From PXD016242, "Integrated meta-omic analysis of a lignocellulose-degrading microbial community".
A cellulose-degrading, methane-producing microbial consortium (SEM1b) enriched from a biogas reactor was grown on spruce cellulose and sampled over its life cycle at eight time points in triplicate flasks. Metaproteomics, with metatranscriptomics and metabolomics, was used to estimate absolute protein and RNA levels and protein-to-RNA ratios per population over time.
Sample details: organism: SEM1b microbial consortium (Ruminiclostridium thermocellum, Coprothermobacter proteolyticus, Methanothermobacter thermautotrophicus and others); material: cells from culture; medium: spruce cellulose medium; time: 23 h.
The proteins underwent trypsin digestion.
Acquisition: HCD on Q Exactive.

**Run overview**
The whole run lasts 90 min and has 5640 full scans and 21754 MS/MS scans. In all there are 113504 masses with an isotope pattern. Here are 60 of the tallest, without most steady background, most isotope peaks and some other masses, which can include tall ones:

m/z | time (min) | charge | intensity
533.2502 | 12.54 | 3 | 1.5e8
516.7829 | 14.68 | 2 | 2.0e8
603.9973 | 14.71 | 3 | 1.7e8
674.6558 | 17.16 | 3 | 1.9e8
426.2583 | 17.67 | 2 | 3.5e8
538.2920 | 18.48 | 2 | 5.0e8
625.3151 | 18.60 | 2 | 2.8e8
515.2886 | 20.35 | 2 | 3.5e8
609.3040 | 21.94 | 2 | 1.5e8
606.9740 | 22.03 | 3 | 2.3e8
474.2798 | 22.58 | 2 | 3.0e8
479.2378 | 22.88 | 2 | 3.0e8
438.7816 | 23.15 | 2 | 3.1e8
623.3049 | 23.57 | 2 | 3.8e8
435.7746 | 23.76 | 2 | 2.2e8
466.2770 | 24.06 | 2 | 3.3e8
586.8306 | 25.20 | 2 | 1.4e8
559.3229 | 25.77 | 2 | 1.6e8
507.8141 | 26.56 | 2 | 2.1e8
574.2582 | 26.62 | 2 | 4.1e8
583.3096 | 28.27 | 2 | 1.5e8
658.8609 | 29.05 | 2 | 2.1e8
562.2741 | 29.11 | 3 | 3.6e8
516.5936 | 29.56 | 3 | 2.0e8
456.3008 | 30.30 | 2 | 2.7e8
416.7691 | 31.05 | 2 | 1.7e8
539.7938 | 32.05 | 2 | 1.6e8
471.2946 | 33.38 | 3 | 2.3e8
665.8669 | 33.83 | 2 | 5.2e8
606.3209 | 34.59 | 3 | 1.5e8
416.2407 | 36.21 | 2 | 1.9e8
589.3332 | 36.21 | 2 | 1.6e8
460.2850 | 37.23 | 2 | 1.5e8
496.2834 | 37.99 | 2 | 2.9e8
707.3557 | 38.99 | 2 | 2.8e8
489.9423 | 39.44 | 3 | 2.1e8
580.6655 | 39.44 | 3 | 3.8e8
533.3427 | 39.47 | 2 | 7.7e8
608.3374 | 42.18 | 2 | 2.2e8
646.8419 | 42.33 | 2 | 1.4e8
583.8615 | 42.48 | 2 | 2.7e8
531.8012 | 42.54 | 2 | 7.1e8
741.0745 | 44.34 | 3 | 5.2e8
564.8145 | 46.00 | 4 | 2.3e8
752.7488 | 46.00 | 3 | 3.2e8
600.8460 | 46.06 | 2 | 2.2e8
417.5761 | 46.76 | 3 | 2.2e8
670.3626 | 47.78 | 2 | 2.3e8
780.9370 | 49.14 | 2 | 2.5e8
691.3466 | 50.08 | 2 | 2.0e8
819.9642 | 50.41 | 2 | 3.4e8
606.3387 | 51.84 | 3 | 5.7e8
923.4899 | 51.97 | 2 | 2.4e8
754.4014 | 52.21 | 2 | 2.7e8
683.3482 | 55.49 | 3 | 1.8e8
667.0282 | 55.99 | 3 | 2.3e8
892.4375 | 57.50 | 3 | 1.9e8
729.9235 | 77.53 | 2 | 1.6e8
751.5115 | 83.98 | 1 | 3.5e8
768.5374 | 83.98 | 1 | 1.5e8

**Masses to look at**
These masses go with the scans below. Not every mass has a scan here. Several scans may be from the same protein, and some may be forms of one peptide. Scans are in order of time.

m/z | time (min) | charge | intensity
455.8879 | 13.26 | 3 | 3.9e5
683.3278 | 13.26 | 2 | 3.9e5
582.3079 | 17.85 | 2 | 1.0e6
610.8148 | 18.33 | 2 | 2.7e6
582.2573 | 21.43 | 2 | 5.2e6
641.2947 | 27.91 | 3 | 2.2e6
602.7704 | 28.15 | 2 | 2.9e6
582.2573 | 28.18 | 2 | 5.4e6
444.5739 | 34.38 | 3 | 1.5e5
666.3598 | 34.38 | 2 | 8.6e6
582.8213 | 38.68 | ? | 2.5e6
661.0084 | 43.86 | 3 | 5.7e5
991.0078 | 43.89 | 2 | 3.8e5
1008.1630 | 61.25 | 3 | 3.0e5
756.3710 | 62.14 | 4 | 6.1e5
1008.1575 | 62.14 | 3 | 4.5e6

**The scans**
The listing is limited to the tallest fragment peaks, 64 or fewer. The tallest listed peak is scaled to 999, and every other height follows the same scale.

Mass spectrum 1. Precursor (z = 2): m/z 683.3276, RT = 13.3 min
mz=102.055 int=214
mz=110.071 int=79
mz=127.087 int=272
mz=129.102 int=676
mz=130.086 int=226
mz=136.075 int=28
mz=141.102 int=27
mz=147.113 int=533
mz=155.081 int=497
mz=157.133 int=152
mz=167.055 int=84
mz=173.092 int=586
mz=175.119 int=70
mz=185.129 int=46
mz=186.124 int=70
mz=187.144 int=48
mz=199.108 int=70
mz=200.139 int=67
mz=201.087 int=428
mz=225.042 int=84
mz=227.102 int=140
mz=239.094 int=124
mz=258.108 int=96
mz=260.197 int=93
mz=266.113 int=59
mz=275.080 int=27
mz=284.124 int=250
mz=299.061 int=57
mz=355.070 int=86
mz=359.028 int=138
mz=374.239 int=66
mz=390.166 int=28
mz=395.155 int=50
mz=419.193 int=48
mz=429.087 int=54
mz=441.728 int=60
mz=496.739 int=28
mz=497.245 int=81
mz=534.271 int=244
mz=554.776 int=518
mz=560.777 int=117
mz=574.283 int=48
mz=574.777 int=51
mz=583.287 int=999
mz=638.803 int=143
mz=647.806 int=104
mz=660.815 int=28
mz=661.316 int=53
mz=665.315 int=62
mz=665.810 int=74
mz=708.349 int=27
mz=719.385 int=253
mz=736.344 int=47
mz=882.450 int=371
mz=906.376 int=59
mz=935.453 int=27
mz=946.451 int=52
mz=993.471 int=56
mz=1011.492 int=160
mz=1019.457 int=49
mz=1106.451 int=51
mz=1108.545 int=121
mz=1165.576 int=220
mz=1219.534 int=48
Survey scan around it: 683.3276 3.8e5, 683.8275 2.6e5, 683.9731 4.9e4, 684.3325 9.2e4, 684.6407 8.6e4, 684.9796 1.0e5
Assignments: 147.113 y1, 260.197 y2, 374.239 y3, 534.271 y4, 719.385 y5, 882.450 y6, 441.728 y6 2+, 1011.492 y7, 1108.545 y8, 554.776 y8 2+, 1165.576 y9, 583.287 y9 2+, 647.806 y10 2+, 201.087 b2, 258.108 b3, 1106.451 b9, 1219.534 b10, 129.102 y1-H2O, 130.086 y1-NH3, 497.245 y7-H2O 2+, 574.283 y9-H2O 2+, 574.777 y9-NH3 2+, 638.803 y10-H2O 2+, 173.092 a2, 127.087 int(GP-CO), 155.081 int(GP), 199.108 int(PE-CO), 227.102 int(PE), 266.113 int(EGP-H2O), 275.080 int(C[Carbamidomethyl]N), 284.124 int(EGP), 390.166 int(PEY), 102.055 immonium E, 136.075 immonium Y
Top hit: AEGPEYK[Carbamidomethyl]C[Carbamidomethyl]NIK [fairly high]
From: Pyrophosphate--fructose 6-phosphate 1-phosphotransferase (pfp, A3DCA6, Acetivibrio thermocellus)

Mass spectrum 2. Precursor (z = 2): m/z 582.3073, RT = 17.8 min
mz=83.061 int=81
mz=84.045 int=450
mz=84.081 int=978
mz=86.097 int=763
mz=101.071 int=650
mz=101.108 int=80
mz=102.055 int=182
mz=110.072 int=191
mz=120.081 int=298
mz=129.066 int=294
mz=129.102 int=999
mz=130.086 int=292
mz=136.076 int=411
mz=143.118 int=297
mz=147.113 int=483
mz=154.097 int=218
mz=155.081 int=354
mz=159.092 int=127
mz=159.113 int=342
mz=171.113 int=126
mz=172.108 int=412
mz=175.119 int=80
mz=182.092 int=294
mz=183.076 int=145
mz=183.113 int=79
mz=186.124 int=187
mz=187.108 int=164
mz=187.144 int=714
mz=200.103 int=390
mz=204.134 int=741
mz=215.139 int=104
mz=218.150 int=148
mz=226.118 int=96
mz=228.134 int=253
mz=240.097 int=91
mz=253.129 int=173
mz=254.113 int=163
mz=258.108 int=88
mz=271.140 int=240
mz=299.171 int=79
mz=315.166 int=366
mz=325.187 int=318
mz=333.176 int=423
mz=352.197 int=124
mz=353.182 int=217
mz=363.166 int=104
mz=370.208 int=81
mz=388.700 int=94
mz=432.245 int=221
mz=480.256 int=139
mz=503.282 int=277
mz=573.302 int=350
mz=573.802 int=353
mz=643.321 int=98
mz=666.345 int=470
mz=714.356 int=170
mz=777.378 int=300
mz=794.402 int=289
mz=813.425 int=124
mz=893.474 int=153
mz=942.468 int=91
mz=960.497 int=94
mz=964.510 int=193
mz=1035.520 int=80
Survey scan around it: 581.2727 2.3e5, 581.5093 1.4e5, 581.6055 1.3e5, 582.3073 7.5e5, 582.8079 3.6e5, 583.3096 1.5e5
Assignments: 147.113 y1, 204.134 y2, 333.176 y3, 432.245 y4, 503.282 y5, 666.345 y6, 794.402 y7, 893.474 y8, 964.510 y9, 200.103 b2, 271.140 b3, 370.208 b4, 129.102 y1-H2O, 130.086 y1-NH3, 186.124 y2-H2O, 187.108 y2-NH3, 315.166 y3-H2O, 777.378 y7-NH3, 388.700 y7-H2O 2+, 182.092 b2-H2O, 183.076 b2-NH3, 253.129 b3-H2O, 254.113 b3-NH3, 352.197 b4-H2O, 353.182 b4-NH3, 480.256 b5-H2O, 643.321 b6-H2O, 714.356 b7-H2O, 813.425 b8-H2O, 942.468 b9-H2O, 101.071 a1, 172.108 a2, 573.302 precursor-H2O 2+, 143.118 int(AV-CO), 171.113 int(AV), 228.134 int(VQ), 299.171 int(AVQ), 363.166 int(QYA), 84.045 immonium E-H2O, 84.081 immonium K-NH3, 101.108 immonium K, 102.055 immonium E, 136.076 immonium Y, 573.802 precursor-H2O 2+ M+1
Top hit: QAAVQYAVEGK [high]
From: Pyrophosphate--fructose 6-phosphate 1-phosphotransferase (pfp, A3DCA6, Acetivibrio thermocellus)

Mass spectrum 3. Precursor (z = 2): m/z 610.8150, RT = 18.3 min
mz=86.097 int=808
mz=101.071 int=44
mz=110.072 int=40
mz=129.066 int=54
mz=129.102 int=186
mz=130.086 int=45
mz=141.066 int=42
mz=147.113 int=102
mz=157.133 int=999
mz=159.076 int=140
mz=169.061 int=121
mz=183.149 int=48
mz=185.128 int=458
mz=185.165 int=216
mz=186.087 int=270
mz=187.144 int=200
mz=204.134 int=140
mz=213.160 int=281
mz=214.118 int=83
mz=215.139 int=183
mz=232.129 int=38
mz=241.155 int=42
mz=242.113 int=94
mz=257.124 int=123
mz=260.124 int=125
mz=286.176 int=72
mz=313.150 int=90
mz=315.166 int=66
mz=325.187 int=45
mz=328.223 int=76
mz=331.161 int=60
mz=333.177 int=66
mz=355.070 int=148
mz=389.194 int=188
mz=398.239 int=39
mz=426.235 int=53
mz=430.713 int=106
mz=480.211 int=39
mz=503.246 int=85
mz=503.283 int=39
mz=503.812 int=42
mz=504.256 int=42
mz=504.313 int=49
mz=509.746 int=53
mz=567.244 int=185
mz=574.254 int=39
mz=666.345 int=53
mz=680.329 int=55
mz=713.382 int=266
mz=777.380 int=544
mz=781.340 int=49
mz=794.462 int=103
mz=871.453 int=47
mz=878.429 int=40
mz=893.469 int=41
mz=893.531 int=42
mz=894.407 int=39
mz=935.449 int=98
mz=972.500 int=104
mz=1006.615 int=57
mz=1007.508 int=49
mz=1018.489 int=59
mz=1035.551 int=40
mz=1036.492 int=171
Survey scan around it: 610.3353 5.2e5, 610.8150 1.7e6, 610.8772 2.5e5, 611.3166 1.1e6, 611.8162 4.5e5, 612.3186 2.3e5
Compared with scan 2, the neutral mass is about 57.02 Da heavier. Recurring here: scan 2's y1, y2, y3, y5, y6 and y8. Moved by the same mass: scan 2's b2 to 257.124 (b3 here).
Assignments: 147.113 y1, 204.134 y2, 333.177 y3, 503.283 y5, 666.345 y6, 893.469 y8, 1035.551 y10, 186.087 b2, 257.124 b3, 129.102 y1-H2O, 130.086 y1-NH3, 315.166 y3-H2O, 777.380 y7-NH3, 389.194 y7-NH3 2+, 169.061 b2-NH3, 101.071 immonium Q
Top hit: GQAAVQYAVEGK [fairly high]
From: Pyrophosphate--fructose 6-phosphate 1-phosphotransferase (pfp, A3DCA6, Acetivibrio thermocellus)

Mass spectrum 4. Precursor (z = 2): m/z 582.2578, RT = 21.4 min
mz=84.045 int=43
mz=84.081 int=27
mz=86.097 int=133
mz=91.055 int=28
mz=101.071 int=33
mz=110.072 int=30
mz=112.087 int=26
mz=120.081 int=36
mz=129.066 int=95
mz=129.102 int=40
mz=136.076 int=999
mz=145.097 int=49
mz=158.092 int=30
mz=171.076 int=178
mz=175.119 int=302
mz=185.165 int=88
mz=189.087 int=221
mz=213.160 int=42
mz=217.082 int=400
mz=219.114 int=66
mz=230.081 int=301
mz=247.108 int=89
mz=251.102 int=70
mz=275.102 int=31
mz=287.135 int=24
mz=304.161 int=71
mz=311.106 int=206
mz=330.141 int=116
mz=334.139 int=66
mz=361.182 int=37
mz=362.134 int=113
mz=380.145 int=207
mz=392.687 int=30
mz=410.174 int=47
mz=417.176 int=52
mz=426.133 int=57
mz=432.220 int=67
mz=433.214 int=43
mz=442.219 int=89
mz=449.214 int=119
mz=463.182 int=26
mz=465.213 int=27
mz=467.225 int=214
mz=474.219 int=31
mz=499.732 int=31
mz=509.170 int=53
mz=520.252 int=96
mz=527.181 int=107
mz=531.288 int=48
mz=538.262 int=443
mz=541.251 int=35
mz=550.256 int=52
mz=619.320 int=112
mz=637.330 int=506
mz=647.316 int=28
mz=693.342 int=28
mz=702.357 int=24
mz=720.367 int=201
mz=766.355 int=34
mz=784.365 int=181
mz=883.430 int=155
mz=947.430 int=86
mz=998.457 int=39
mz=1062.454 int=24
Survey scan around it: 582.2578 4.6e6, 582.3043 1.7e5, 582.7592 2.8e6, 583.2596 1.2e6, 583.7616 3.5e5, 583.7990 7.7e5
Assignments: 175.119 y1, 304.161 y2, 784.365 y6, 392.687 y6 2+, 947.430 y7, 474.219 y7 2+, 1062.454 y8, 217.082 b2, 380.145 b3, 158.092 y1-NH3, 287.135 y2-NH3, 433.214 y3-H2O, 766.355 y6-H2O, 465.213 y7-H2O 2+, 362.134 b3-H2O, 189.087 a2, 84.045 immonium E-H2O, 112.087 immonium R-NH3, 120.081 immonium F, 136.076 immonium Y
Top hit: TDYM[Dioxidation]VAFER [fairly high]
From: Pyrophosphate--fructose 6-phosphate 1-phosphotransferase (pfp, A3DCA6, Acetivibrio thermocellus)

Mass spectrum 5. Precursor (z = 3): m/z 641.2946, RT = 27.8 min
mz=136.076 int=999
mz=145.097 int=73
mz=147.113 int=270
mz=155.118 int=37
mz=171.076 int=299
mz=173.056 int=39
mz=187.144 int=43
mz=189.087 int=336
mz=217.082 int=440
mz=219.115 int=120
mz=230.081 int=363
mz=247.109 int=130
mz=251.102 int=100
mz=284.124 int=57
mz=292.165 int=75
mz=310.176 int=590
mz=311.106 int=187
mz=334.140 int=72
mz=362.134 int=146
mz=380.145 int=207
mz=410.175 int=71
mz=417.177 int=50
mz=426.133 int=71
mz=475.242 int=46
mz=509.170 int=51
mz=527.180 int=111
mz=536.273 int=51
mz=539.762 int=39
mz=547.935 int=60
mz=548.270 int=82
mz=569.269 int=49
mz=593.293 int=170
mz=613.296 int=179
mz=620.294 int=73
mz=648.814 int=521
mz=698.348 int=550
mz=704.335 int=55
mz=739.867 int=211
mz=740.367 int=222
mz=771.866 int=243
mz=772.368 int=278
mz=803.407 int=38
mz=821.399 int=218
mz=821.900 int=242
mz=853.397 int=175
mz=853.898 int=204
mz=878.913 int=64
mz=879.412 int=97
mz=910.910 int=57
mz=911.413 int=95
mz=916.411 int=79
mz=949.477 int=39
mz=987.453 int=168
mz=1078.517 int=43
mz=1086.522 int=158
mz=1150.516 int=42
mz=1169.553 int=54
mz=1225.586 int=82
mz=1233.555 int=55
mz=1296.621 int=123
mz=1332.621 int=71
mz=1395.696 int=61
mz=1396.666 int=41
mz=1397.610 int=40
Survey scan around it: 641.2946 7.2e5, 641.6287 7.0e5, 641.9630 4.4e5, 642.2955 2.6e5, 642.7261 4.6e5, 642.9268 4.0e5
Against scan 4, this peptide measures about 758.36 Da heavier. Shared peaks include that scan's b2 and b3. Shifted by that mass, divided by the ion's charge: that scan's y6 2+ to 771.866 (y13 2+ here), y7 2+ to 853.397 (y14 2+ here).
Assignments: 147.113 y1, 310.176 y2, 536.273 y4, 593.293 y5, 949.477 y8, 475.242 y8 2+, 1078.517 y9, 539.762 y9 2+, 1225.586 y10, 613.296 y10 2+, 1296.621 y11, 648.814 y11 2+, 1395.696 y12, 698.348 y12 2+, 771.866 y13 2+, 853.397 y14 2+, 569.269 y14 3+, 910.910 y15 2+, 217.082 b2, 380.145 b3, 527.180 b4, 292.165 y2-H2O, 739.867 y13-CH4SO 2+, 821.399 y14-CH4SO 2+, 878.913 y15-CH4SO 2+, 362.134 b3-H2O, 509.170 b4-H2O, 189.087 a2, 219.115 int(AF), 247.109 int(M[Oxidation]V), 284.124 int(EGP), 311.106 int(YM[Oxidation]), 410.175 int(YM[Oxidation]V), 426.133 int(DYM[Oxidation]), 136.076 immonium Y, 740.367 y13-CH4SO 2+ M+1, 772.368 y13 2+ M+1, 821.900 y14-CH4SO 2+ M+1, 853.898 y14 2+ M+1, 879.412 y15-CH4SO 2+ M+1, 911.413 y15 2+ M+1
Top hit: TDYM[Oxidation]VAFERAEGPEYK [high]
From: Pyrophosphate--fructose 6-phosphate 1-phosphotransferase (pfp, A3DCA6, Acetivibrio thermocellus)

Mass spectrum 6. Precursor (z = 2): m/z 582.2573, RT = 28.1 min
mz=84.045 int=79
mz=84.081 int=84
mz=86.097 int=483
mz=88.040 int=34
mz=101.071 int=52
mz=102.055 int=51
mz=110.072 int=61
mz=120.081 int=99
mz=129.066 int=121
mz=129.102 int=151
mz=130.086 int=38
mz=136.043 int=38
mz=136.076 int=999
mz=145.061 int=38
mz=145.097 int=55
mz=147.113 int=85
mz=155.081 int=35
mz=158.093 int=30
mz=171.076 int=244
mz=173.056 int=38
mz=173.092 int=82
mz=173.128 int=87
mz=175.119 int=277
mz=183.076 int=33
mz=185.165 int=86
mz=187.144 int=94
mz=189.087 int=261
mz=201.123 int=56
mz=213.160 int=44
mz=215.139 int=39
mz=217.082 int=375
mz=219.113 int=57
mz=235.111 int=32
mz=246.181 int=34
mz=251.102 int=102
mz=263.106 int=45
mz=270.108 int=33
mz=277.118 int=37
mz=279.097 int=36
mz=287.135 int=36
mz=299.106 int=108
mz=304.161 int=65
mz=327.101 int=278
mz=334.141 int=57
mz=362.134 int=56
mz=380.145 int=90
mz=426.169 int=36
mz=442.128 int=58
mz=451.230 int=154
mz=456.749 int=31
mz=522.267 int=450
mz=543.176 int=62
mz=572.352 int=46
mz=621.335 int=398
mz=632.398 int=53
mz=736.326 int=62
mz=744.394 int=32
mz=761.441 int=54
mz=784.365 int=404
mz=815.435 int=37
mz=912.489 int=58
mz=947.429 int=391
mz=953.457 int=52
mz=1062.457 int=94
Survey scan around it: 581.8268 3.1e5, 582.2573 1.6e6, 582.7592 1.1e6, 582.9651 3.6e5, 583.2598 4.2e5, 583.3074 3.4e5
The same precursor as scan 4, but 7 min later. Shared peaks include scan 4's b2, b3, y1, y2, y6, y7 and y8.
Assignments: 175.119 y1, 304.161 y2, 451.230 y3, 522.267 y4, 621.335 y5, 784.365 y6, 947.429 y7, 1062.457 y8, 217.082 b2, 380.145 b3, 543.176 b4, 158.093 y1-NH3, 287.135 y2-NH3, 362.134 b3-H2O, 189.087 a2, 219.113 int(AF), 235.111 int(M[Dioxidation]V-CO), 251.102 int(DY-CO), 263.106 int(M[Dioxidation]V), 277.118 int(FE), 279.097 int(DY), 299.106 int(YM[Dioxidation]-CO), 327.101 int(YM[Dioxidation]), 334.141 int(M[Dioxidation]VA), 426.169 int(YM[Dioxidation]V), 442.128 int(DYM[Dioxidation]), 84.045 immonium E-H2O, 88.040 immonium D, 102.055 immonium E, 120.081 immonium F, 136.076 immonium Y
Top hit: TDYM[Dioxidation]VAFER [fairly high]
From: Pyrophosphate--fructose 6-phosphate 1-phosphotransferase (pfp, A3DCA6, Acetivibrio thermocellus)

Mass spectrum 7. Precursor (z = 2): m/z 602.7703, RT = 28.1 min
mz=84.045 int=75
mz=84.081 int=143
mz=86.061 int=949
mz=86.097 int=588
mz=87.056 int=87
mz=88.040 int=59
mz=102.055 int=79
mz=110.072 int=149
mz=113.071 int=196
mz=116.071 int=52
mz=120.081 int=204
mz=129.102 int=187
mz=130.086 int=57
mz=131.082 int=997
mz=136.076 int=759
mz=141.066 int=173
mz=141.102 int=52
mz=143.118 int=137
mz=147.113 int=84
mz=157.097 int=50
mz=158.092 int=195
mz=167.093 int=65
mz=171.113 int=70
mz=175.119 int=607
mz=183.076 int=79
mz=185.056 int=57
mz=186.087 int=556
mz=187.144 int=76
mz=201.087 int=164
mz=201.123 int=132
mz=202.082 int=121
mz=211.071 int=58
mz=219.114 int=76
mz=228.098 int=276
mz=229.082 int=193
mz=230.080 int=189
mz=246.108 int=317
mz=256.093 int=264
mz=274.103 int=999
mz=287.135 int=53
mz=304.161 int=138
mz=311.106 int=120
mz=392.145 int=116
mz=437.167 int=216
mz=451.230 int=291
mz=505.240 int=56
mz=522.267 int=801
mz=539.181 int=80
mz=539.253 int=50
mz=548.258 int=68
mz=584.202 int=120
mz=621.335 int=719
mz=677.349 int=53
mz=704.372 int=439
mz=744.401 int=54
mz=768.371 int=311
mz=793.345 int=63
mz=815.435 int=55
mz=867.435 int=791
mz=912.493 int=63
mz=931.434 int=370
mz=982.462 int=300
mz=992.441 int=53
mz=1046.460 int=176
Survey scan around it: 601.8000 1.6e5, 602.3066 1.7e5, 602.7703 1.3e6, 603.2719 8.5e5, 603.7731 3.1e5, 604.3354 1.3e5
Against scan 6, this peptide measures about 41.03 Da heavier. Recurring here: that scan's y1, y2, y3, y4 and y5. Moved by the same mass: scan 6's b4 to 584.202.
Assignments: 175.119 y1, 304.161 y2, 451.230 y3, 522.267 y4, 621.335 y5, 768.371 y6, 931.434 y7, 1046.460 y8, 274.103 b2, 437.167 b3, 584.202 b4, 158.092 y1-NH3, 287.135 y2-NH3, 505.240 y4-NH3, 704.372 y6-CH4SO, 867.435 y7-CH4SO, 982.462 y8-CH4SO, 256.093 b2-H2O, 131.082 a1, 246.108 a2, 143.118 int(VA-CO), 171.113 int(VA), 219.114 int(AF), 311.106 int(YM[Oxidation]), 84.045 immonium E-H2O, 88.040 immonium D, 102.055 immonium E, 120.081 immonium F, 136.076 immonium Y
Top hit: [Carbamidomethyl]-TDYM[Oxidation]VAFER [fairly high]
From: Pyrophosphate--fructose 6-phosphate 1-phosphotransferase (pfp, A3DCA6, Acetivibrio thermocellus)

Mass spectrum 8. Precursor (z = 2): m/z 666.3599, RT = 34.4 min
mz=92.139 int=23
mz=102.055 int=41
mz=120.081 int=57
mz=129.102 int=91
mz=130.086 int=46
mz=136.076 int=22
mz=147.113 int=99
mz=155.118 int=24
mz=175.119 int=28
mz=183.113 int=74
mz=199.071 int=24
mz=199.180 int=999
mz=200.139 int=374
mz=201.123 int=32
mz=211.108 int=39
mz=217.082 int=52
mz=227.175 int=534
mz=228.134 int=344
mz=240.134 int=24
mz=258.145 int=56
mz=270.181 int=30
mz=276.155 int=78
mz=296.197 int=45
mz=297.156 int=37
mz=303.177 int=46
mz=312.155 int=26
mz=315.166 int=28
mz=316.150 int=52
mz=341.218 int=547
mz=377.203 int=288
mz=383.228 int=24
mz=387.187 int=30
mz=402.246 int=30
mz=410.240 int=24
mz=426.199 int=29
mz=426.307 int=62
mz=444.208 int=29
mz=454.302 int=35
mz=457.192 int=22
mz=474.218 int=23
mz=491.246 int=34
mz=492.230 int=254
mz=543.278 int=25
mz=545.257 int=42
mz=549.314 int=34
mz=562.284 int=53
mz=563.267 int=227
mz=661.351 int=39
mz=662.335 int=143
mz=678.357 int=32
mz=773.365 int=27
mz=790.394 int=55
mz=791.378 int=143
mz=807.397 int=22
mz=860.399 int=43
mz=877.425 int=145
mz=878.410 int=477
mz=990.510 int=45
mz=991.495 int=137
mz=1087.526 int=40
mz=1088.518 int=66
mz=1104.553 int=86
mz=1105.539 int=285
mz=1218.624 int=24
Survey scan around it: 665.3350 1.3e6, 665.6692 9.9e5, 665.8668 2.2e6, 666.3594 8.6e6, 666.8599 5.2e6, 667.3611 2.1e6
Assignments: 147.113 y1, 276.155 y2, 377.203 y3, 492.230 y4, 563.267 y5, 662.335 y6, 791.378 y7, 878.410 y8, 991.495 y9, 1105.539 y10, 1218.624 y11, 227.175 b2, 341.218 b3, 454.302 b4, 129.102 y1-H2O, 130.086 y1-NH3, 258.145 y2-H2O, 474.218 y4-H2O, 545.257 y5-H2O, 773.365 y7-H2O, 387.187 y7-H2O 2+, 860.399 y8-H2O, 1087.526 y10-H2O, 1088.518 y10-NH3, 199.180 a2, 426.307 a4, 183.113 int(LS-H2O), 199.071 int(SE-H2O), 200.139 int(LN-CO), 201.123 int(LS), 217.082 int(SE), 228.134 int(LN), 297.156 int(NLS-H2O), 315.166 int(NLS), 316.150 int(SEV), 444.208 int(NLSE), 102.055 immonium E
Top hit: LLNLSEVAN[Deamidated]TEK [high]
From: Pyrophosphate--fructose 6-phosphate 1-phosphotransferase (pfp, A3DCA6, Acetivibrio thermocellus)

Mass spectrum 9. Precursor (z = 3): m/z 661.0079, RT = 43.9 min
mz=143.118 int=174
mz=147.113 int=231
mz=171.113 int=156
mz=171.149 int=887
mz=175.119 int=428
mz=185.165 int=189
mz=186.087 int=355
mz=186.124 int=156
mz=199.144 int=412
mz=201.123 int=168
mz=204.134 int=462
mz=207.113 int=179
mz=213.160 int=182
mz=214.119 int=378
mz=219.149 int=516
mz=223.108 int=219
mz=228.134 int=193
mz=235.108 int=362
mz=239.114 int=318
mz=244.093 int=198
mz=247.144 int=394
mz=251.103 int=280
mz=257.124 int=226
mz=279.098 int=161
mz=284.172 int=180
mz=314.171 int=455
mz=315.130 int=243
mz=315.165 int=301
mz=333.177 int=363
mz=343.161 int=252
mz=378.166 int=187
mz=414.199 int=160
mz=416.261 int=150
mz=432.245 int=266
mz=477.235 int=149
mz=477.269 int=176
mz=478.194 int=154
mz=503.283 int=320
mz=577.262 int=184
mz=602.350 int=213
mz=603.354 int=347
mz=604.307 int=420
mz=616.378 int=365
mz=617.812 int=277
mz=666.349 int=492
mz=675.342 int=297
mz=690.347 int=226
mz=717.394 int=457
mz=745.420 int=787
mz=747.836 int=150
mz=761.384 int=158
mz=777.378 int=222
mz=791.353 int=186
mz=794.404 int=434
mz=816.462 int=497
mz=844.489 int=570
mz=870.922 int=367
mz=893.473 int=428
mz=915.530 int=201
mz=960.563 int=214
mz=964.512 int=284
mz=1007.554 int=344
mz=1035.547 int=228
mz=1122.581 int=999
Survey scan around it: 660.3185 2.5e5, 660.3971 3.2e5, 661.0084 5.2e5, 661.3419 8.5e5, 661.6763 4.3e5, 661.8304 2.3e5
Relative to scan 3, this peptide measures about 760.39 Da heavier. The peaks in common include scan 3's y1, y2, y3, y5, y6, y8 and y10.
Assignments: 147.113 y1, 204.134 y2, 333.177 y3, 432.245 y4, 503.283 y5, 666.349 y6, 794.404 y7, 893.473 y8, 964.512 y9, 1035.547 y10, 214.119 b2, 343.161 b3, 414.199 b4, 577.262 b5, 690.347 b6, 761.384 b7, 777.378 y7-NH3, 186.124 a2, 315.165 a3, 257.124 int(AGQ), 315.130 int(NEA), 477.235 int(EAYL), 478.194 int(NEAY)
Top hit: VNEAYLAGQAAVQYAVEGK [high]
From: Pyrophosphate--fructose 6-phosphate 1-phosphotransferase (pfp, A3DCA6, Acetivibrio thermocellus)

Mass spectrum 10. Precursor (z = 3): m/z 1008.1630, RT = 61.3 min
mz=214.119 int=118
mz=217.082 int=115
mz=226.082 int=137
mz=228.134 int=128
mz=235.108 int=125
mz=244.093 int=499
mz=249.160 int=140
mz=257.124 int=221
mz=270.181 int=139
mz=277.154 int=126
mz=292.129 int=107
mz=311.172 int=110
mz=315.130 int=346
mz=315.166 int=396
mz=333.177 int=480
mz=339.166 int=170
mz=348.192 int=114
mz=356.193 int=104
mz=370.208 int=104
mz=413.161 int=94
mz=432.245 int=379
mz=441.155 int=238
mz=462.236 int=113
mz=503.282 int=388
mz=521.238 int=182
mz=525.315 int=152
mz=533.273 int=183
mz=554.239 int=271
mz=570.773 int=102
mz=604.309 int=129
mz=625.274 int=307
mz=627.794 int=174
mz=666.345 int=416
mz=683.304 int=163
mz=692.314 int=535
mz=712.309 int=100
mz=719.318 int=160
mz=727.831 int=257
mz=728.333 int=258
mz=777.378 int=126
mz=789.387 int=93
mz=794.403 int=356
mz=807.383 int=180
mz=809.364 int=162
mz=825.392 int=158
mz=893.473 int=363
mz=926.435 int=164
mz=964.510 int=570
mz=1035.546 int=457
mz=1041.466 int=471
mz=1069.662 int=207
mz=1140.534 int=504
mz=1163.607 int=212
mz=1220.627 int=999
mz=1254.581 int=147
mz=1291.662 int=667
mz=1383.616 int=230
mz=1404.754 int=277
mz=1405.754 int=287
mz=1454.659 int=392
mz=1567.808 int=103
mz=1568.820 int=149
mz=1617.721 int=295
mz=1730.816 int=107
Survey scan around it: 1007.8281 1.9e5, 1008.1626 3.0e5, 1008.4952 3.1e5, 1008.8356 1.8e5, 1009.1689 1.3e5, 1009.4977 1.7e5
Assignments: 333.177 y3, 432.245 y4, 503.282 y5, 666.345 y6, 794.403 y7, 893.473 y8, 964.510 y9, 1035.546 y10, 1163.607 y11, 1220.627 y12, 1291.662 y13, 1404.754 y14, 1567.808 y15, 728.333 b14 2+, 315.166 y3-H2O, 777.378 y7-NH3, 719.318 b14-H2O 2+, 214.119 int(VN), 217.082 int(TD), 226.082 int(NE-H2O), 228.134 int(VQ), 235.108 int(AY), 244.093 int(NE), 249.160 int(YL-CO), 257.124 int(AGQ), 277.154 int(YL), 292.129 int(QY), 315.130 int(NEA), 348.192 int(AYL), 370.208 int(LAGQ), 462.236 int(AVQY), 1405.754 y14 M+1, 1568.820 y15 M+1
Top hit: C[Carbamidomethyl]AAH[Oxidation]VASLTDVNEAYLAGQAAVQYAVEGK [very low]
From: Pyrophosphate--fructose 6-phosphate 1-phosphotransferase (pfp, A3DCA6, Acetivibrio thermocellus), if the peptide is right

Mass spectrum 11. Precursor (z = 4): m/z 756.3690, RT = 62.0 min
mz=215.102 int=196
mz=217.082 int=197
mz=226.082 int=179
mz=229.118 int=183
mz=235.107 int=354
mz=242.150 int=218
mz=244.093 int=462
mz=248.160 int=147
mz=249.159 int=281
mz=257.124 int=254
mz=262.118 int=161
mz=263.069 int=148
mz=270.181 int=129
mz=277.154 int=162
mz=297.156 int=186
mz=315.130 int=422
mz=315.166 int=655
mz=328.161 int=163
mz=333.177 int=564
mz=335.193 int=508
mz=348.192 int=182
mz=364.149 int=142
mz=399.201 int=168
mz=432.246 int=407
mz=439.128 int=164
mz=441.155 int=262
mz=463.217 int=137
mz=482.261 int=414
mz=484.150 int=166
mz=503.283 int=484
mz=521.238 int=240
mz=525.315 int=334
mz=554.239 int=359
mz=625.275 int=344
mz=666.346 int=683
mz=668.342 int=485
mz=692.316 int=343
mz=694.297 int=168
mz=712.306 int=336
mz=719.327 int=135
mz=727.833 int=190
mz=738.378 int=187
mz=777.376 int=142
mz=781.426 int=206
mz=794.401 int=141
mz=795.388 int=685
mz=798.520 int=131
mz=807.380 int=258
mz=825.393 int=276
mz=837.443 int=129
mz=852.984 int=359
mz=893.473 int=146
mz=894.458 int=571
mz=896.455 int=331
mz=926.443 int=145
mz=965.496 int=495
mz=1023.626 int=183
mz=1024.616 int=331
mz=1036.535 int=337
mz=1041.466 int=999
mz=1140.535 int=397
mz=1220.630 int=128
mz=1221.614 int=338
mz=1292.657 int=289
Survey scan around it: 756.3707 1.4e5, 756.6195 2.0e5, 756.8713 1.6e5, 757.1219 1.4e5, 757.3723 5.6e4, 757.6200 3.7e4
Assignments: 333.177 y3, 432.246 y4, 503.283 y5, 666.346 y6, 794.401 y7, 893.473 y8, 1220.630 y12, 315.166 y3-H2O, 777.376 y7-NH3, 719.327 b14-H2O 2+
Top hit: C[Carbamidomethyl]AAH[Oxidation]VASLTDVNEAYLAGQAAVQYAVEGK [very low]
From: Pyrophosphate--fructose 6-phosphate 1-phosphotransferase (pfp, A3DCA6, Acetivibrio thermocellus), if the peptide is right

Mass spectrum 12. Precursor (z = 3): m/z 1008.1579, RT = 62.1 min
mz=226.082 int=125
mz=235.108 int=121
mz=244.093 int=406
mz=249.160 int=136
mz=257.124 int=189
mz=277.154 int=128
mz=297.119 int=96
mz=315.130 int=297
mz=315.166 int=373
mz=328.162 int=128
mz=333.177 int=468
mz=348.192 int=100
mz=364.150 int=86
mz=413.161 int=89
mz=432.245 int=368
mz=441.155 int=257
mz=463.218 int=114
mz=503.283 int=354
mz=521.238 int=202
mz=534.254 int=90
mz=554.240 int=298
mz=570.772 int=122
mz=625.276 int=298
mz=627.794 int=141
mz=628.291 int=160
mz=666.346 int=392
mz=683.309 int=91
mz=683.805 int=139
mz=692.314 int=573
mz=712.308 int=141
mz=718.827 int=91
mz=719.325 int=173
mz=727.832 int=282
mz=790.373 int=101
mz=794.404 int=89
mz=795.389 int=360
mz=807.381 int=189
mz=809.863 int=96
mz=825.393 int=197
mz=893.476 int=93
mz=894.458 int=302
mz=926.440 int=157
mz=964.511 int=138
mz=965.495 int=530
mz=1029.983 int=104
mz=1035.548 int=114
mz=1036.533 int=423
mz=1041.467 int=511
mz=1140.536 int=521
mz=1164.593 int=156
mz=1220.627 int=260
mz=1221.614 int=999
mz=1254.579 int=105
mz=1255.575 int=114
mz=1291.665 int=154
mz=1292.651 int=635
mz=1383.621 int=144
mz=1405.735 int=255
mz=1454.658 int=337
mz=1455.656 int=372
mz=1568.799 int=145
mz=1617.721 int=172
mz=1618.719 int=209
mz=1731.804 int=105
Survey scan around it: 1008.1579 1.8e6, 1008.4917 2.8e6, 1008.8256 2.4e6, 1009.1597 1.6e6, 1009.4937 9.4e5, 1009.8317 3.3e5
Assignments: 333.177 y3, 432.245 y4, 503.283 y5, 666.346 y6, 794.404 y7, 893.476 y8, 964.511 y9, 1035.548 y10, 1220.627 y12, 1291.665 y13, 1255.575 b12, 628.291 b12 2+, 1455.656 b14, 1618.719 b15, 809.863 b15 2+, 1731.804 b16, 1029.983 b20 2+, 315.166 y3-H2O, 683.805 b13-H2O 2+, 719.325 b14-H2O 2+, 257.124 int(AGQ), 297.119 int(NEA-H2O), 315.130 int(NEA), 328.162 int(AGQA), 348.192 int(AYL), 364.150 int(EAY), 463.218 int(YAVE)
Top hit: C[Carbamidomethyl]AAH[Oxidation]VASLTDVNEAYLAGQAAVQYAVEGK [very low]
From: Pyrophosphate--fructose 6-phosphate 1-phosphotransferase (pfp, A3DCA6, Acetivibrio thermocellus), if the peptide is right

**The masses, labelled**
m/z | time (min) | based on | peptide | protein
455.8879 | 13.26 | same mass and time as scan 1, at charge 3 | AEGPEYK[Carbamidomethyl]C[Carbamidomethyl]NIK | pfp
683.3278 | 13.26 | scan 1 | AEGPEYK[Carbamidomethyl]C[Carbamidomethyl]NIK | pfp
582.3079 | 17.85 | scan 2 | QAAVQYAVEGK | pfp
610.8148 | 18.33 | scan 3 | GQAAVQYAVEGK | pfp
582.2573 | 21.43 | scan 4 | TDYM[Dioxidation]VAFER | pfp
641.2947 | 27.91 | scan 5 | TDYM[Oxidation]VAFERAEGPEYK | pfp
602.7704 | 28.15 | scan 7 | [Carbamidomethyl]-TDYM[Oxidation]VAFER | pfp
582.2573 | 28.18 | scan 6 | TDYM[Dioxidation]VAFER | pfp
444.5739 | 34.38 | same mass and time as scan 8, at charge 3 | LLNLSEVAN[Deamidated]TEK | pfp
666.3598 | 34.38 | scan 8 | LLNLSEVAN[Deamidated]TEK | pfp
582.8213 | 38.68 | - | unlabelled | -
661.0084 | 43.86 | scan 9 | VNEAYLAGQAAVQYAVEGK | pfp
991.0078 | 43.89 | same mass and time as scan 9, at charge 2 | VNEAYLAGQAAVQYAVEGK | pfp
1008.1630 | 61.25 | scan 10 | C[Carbamidomethyl]AAH[Oxidation]VASLTDVNEAYLAGQAAVQYAVEGK (only a guess) | pfp, if the peptide is right
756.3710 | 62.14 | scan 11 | C[Carbamidomethyl]AAH[Oxidation]VASLTDVNEAYLAGQAAVQYAVEGK (only a guess) | pfp, if the peptide is right
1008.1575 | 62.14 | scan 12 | C[Carbamidomethyl]AAH[Oxidation]VASLTDVNEAYLAGQAAVQYAVEGK (only a guess) | pfp, if the peptide is right

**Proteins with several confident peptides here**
- Scans 1, 2, 3, 4, 5, 6, 7, 8 and 9: 7 peptides of Pyrophosphate--fructose 6-phosphate 1-phosphotransferase (pfp, A3DCA6, Acetivibrio thermocellus). These scans cover residues 314-364 of its 415 residues. Scans 10, 11 and 12 may belong here too.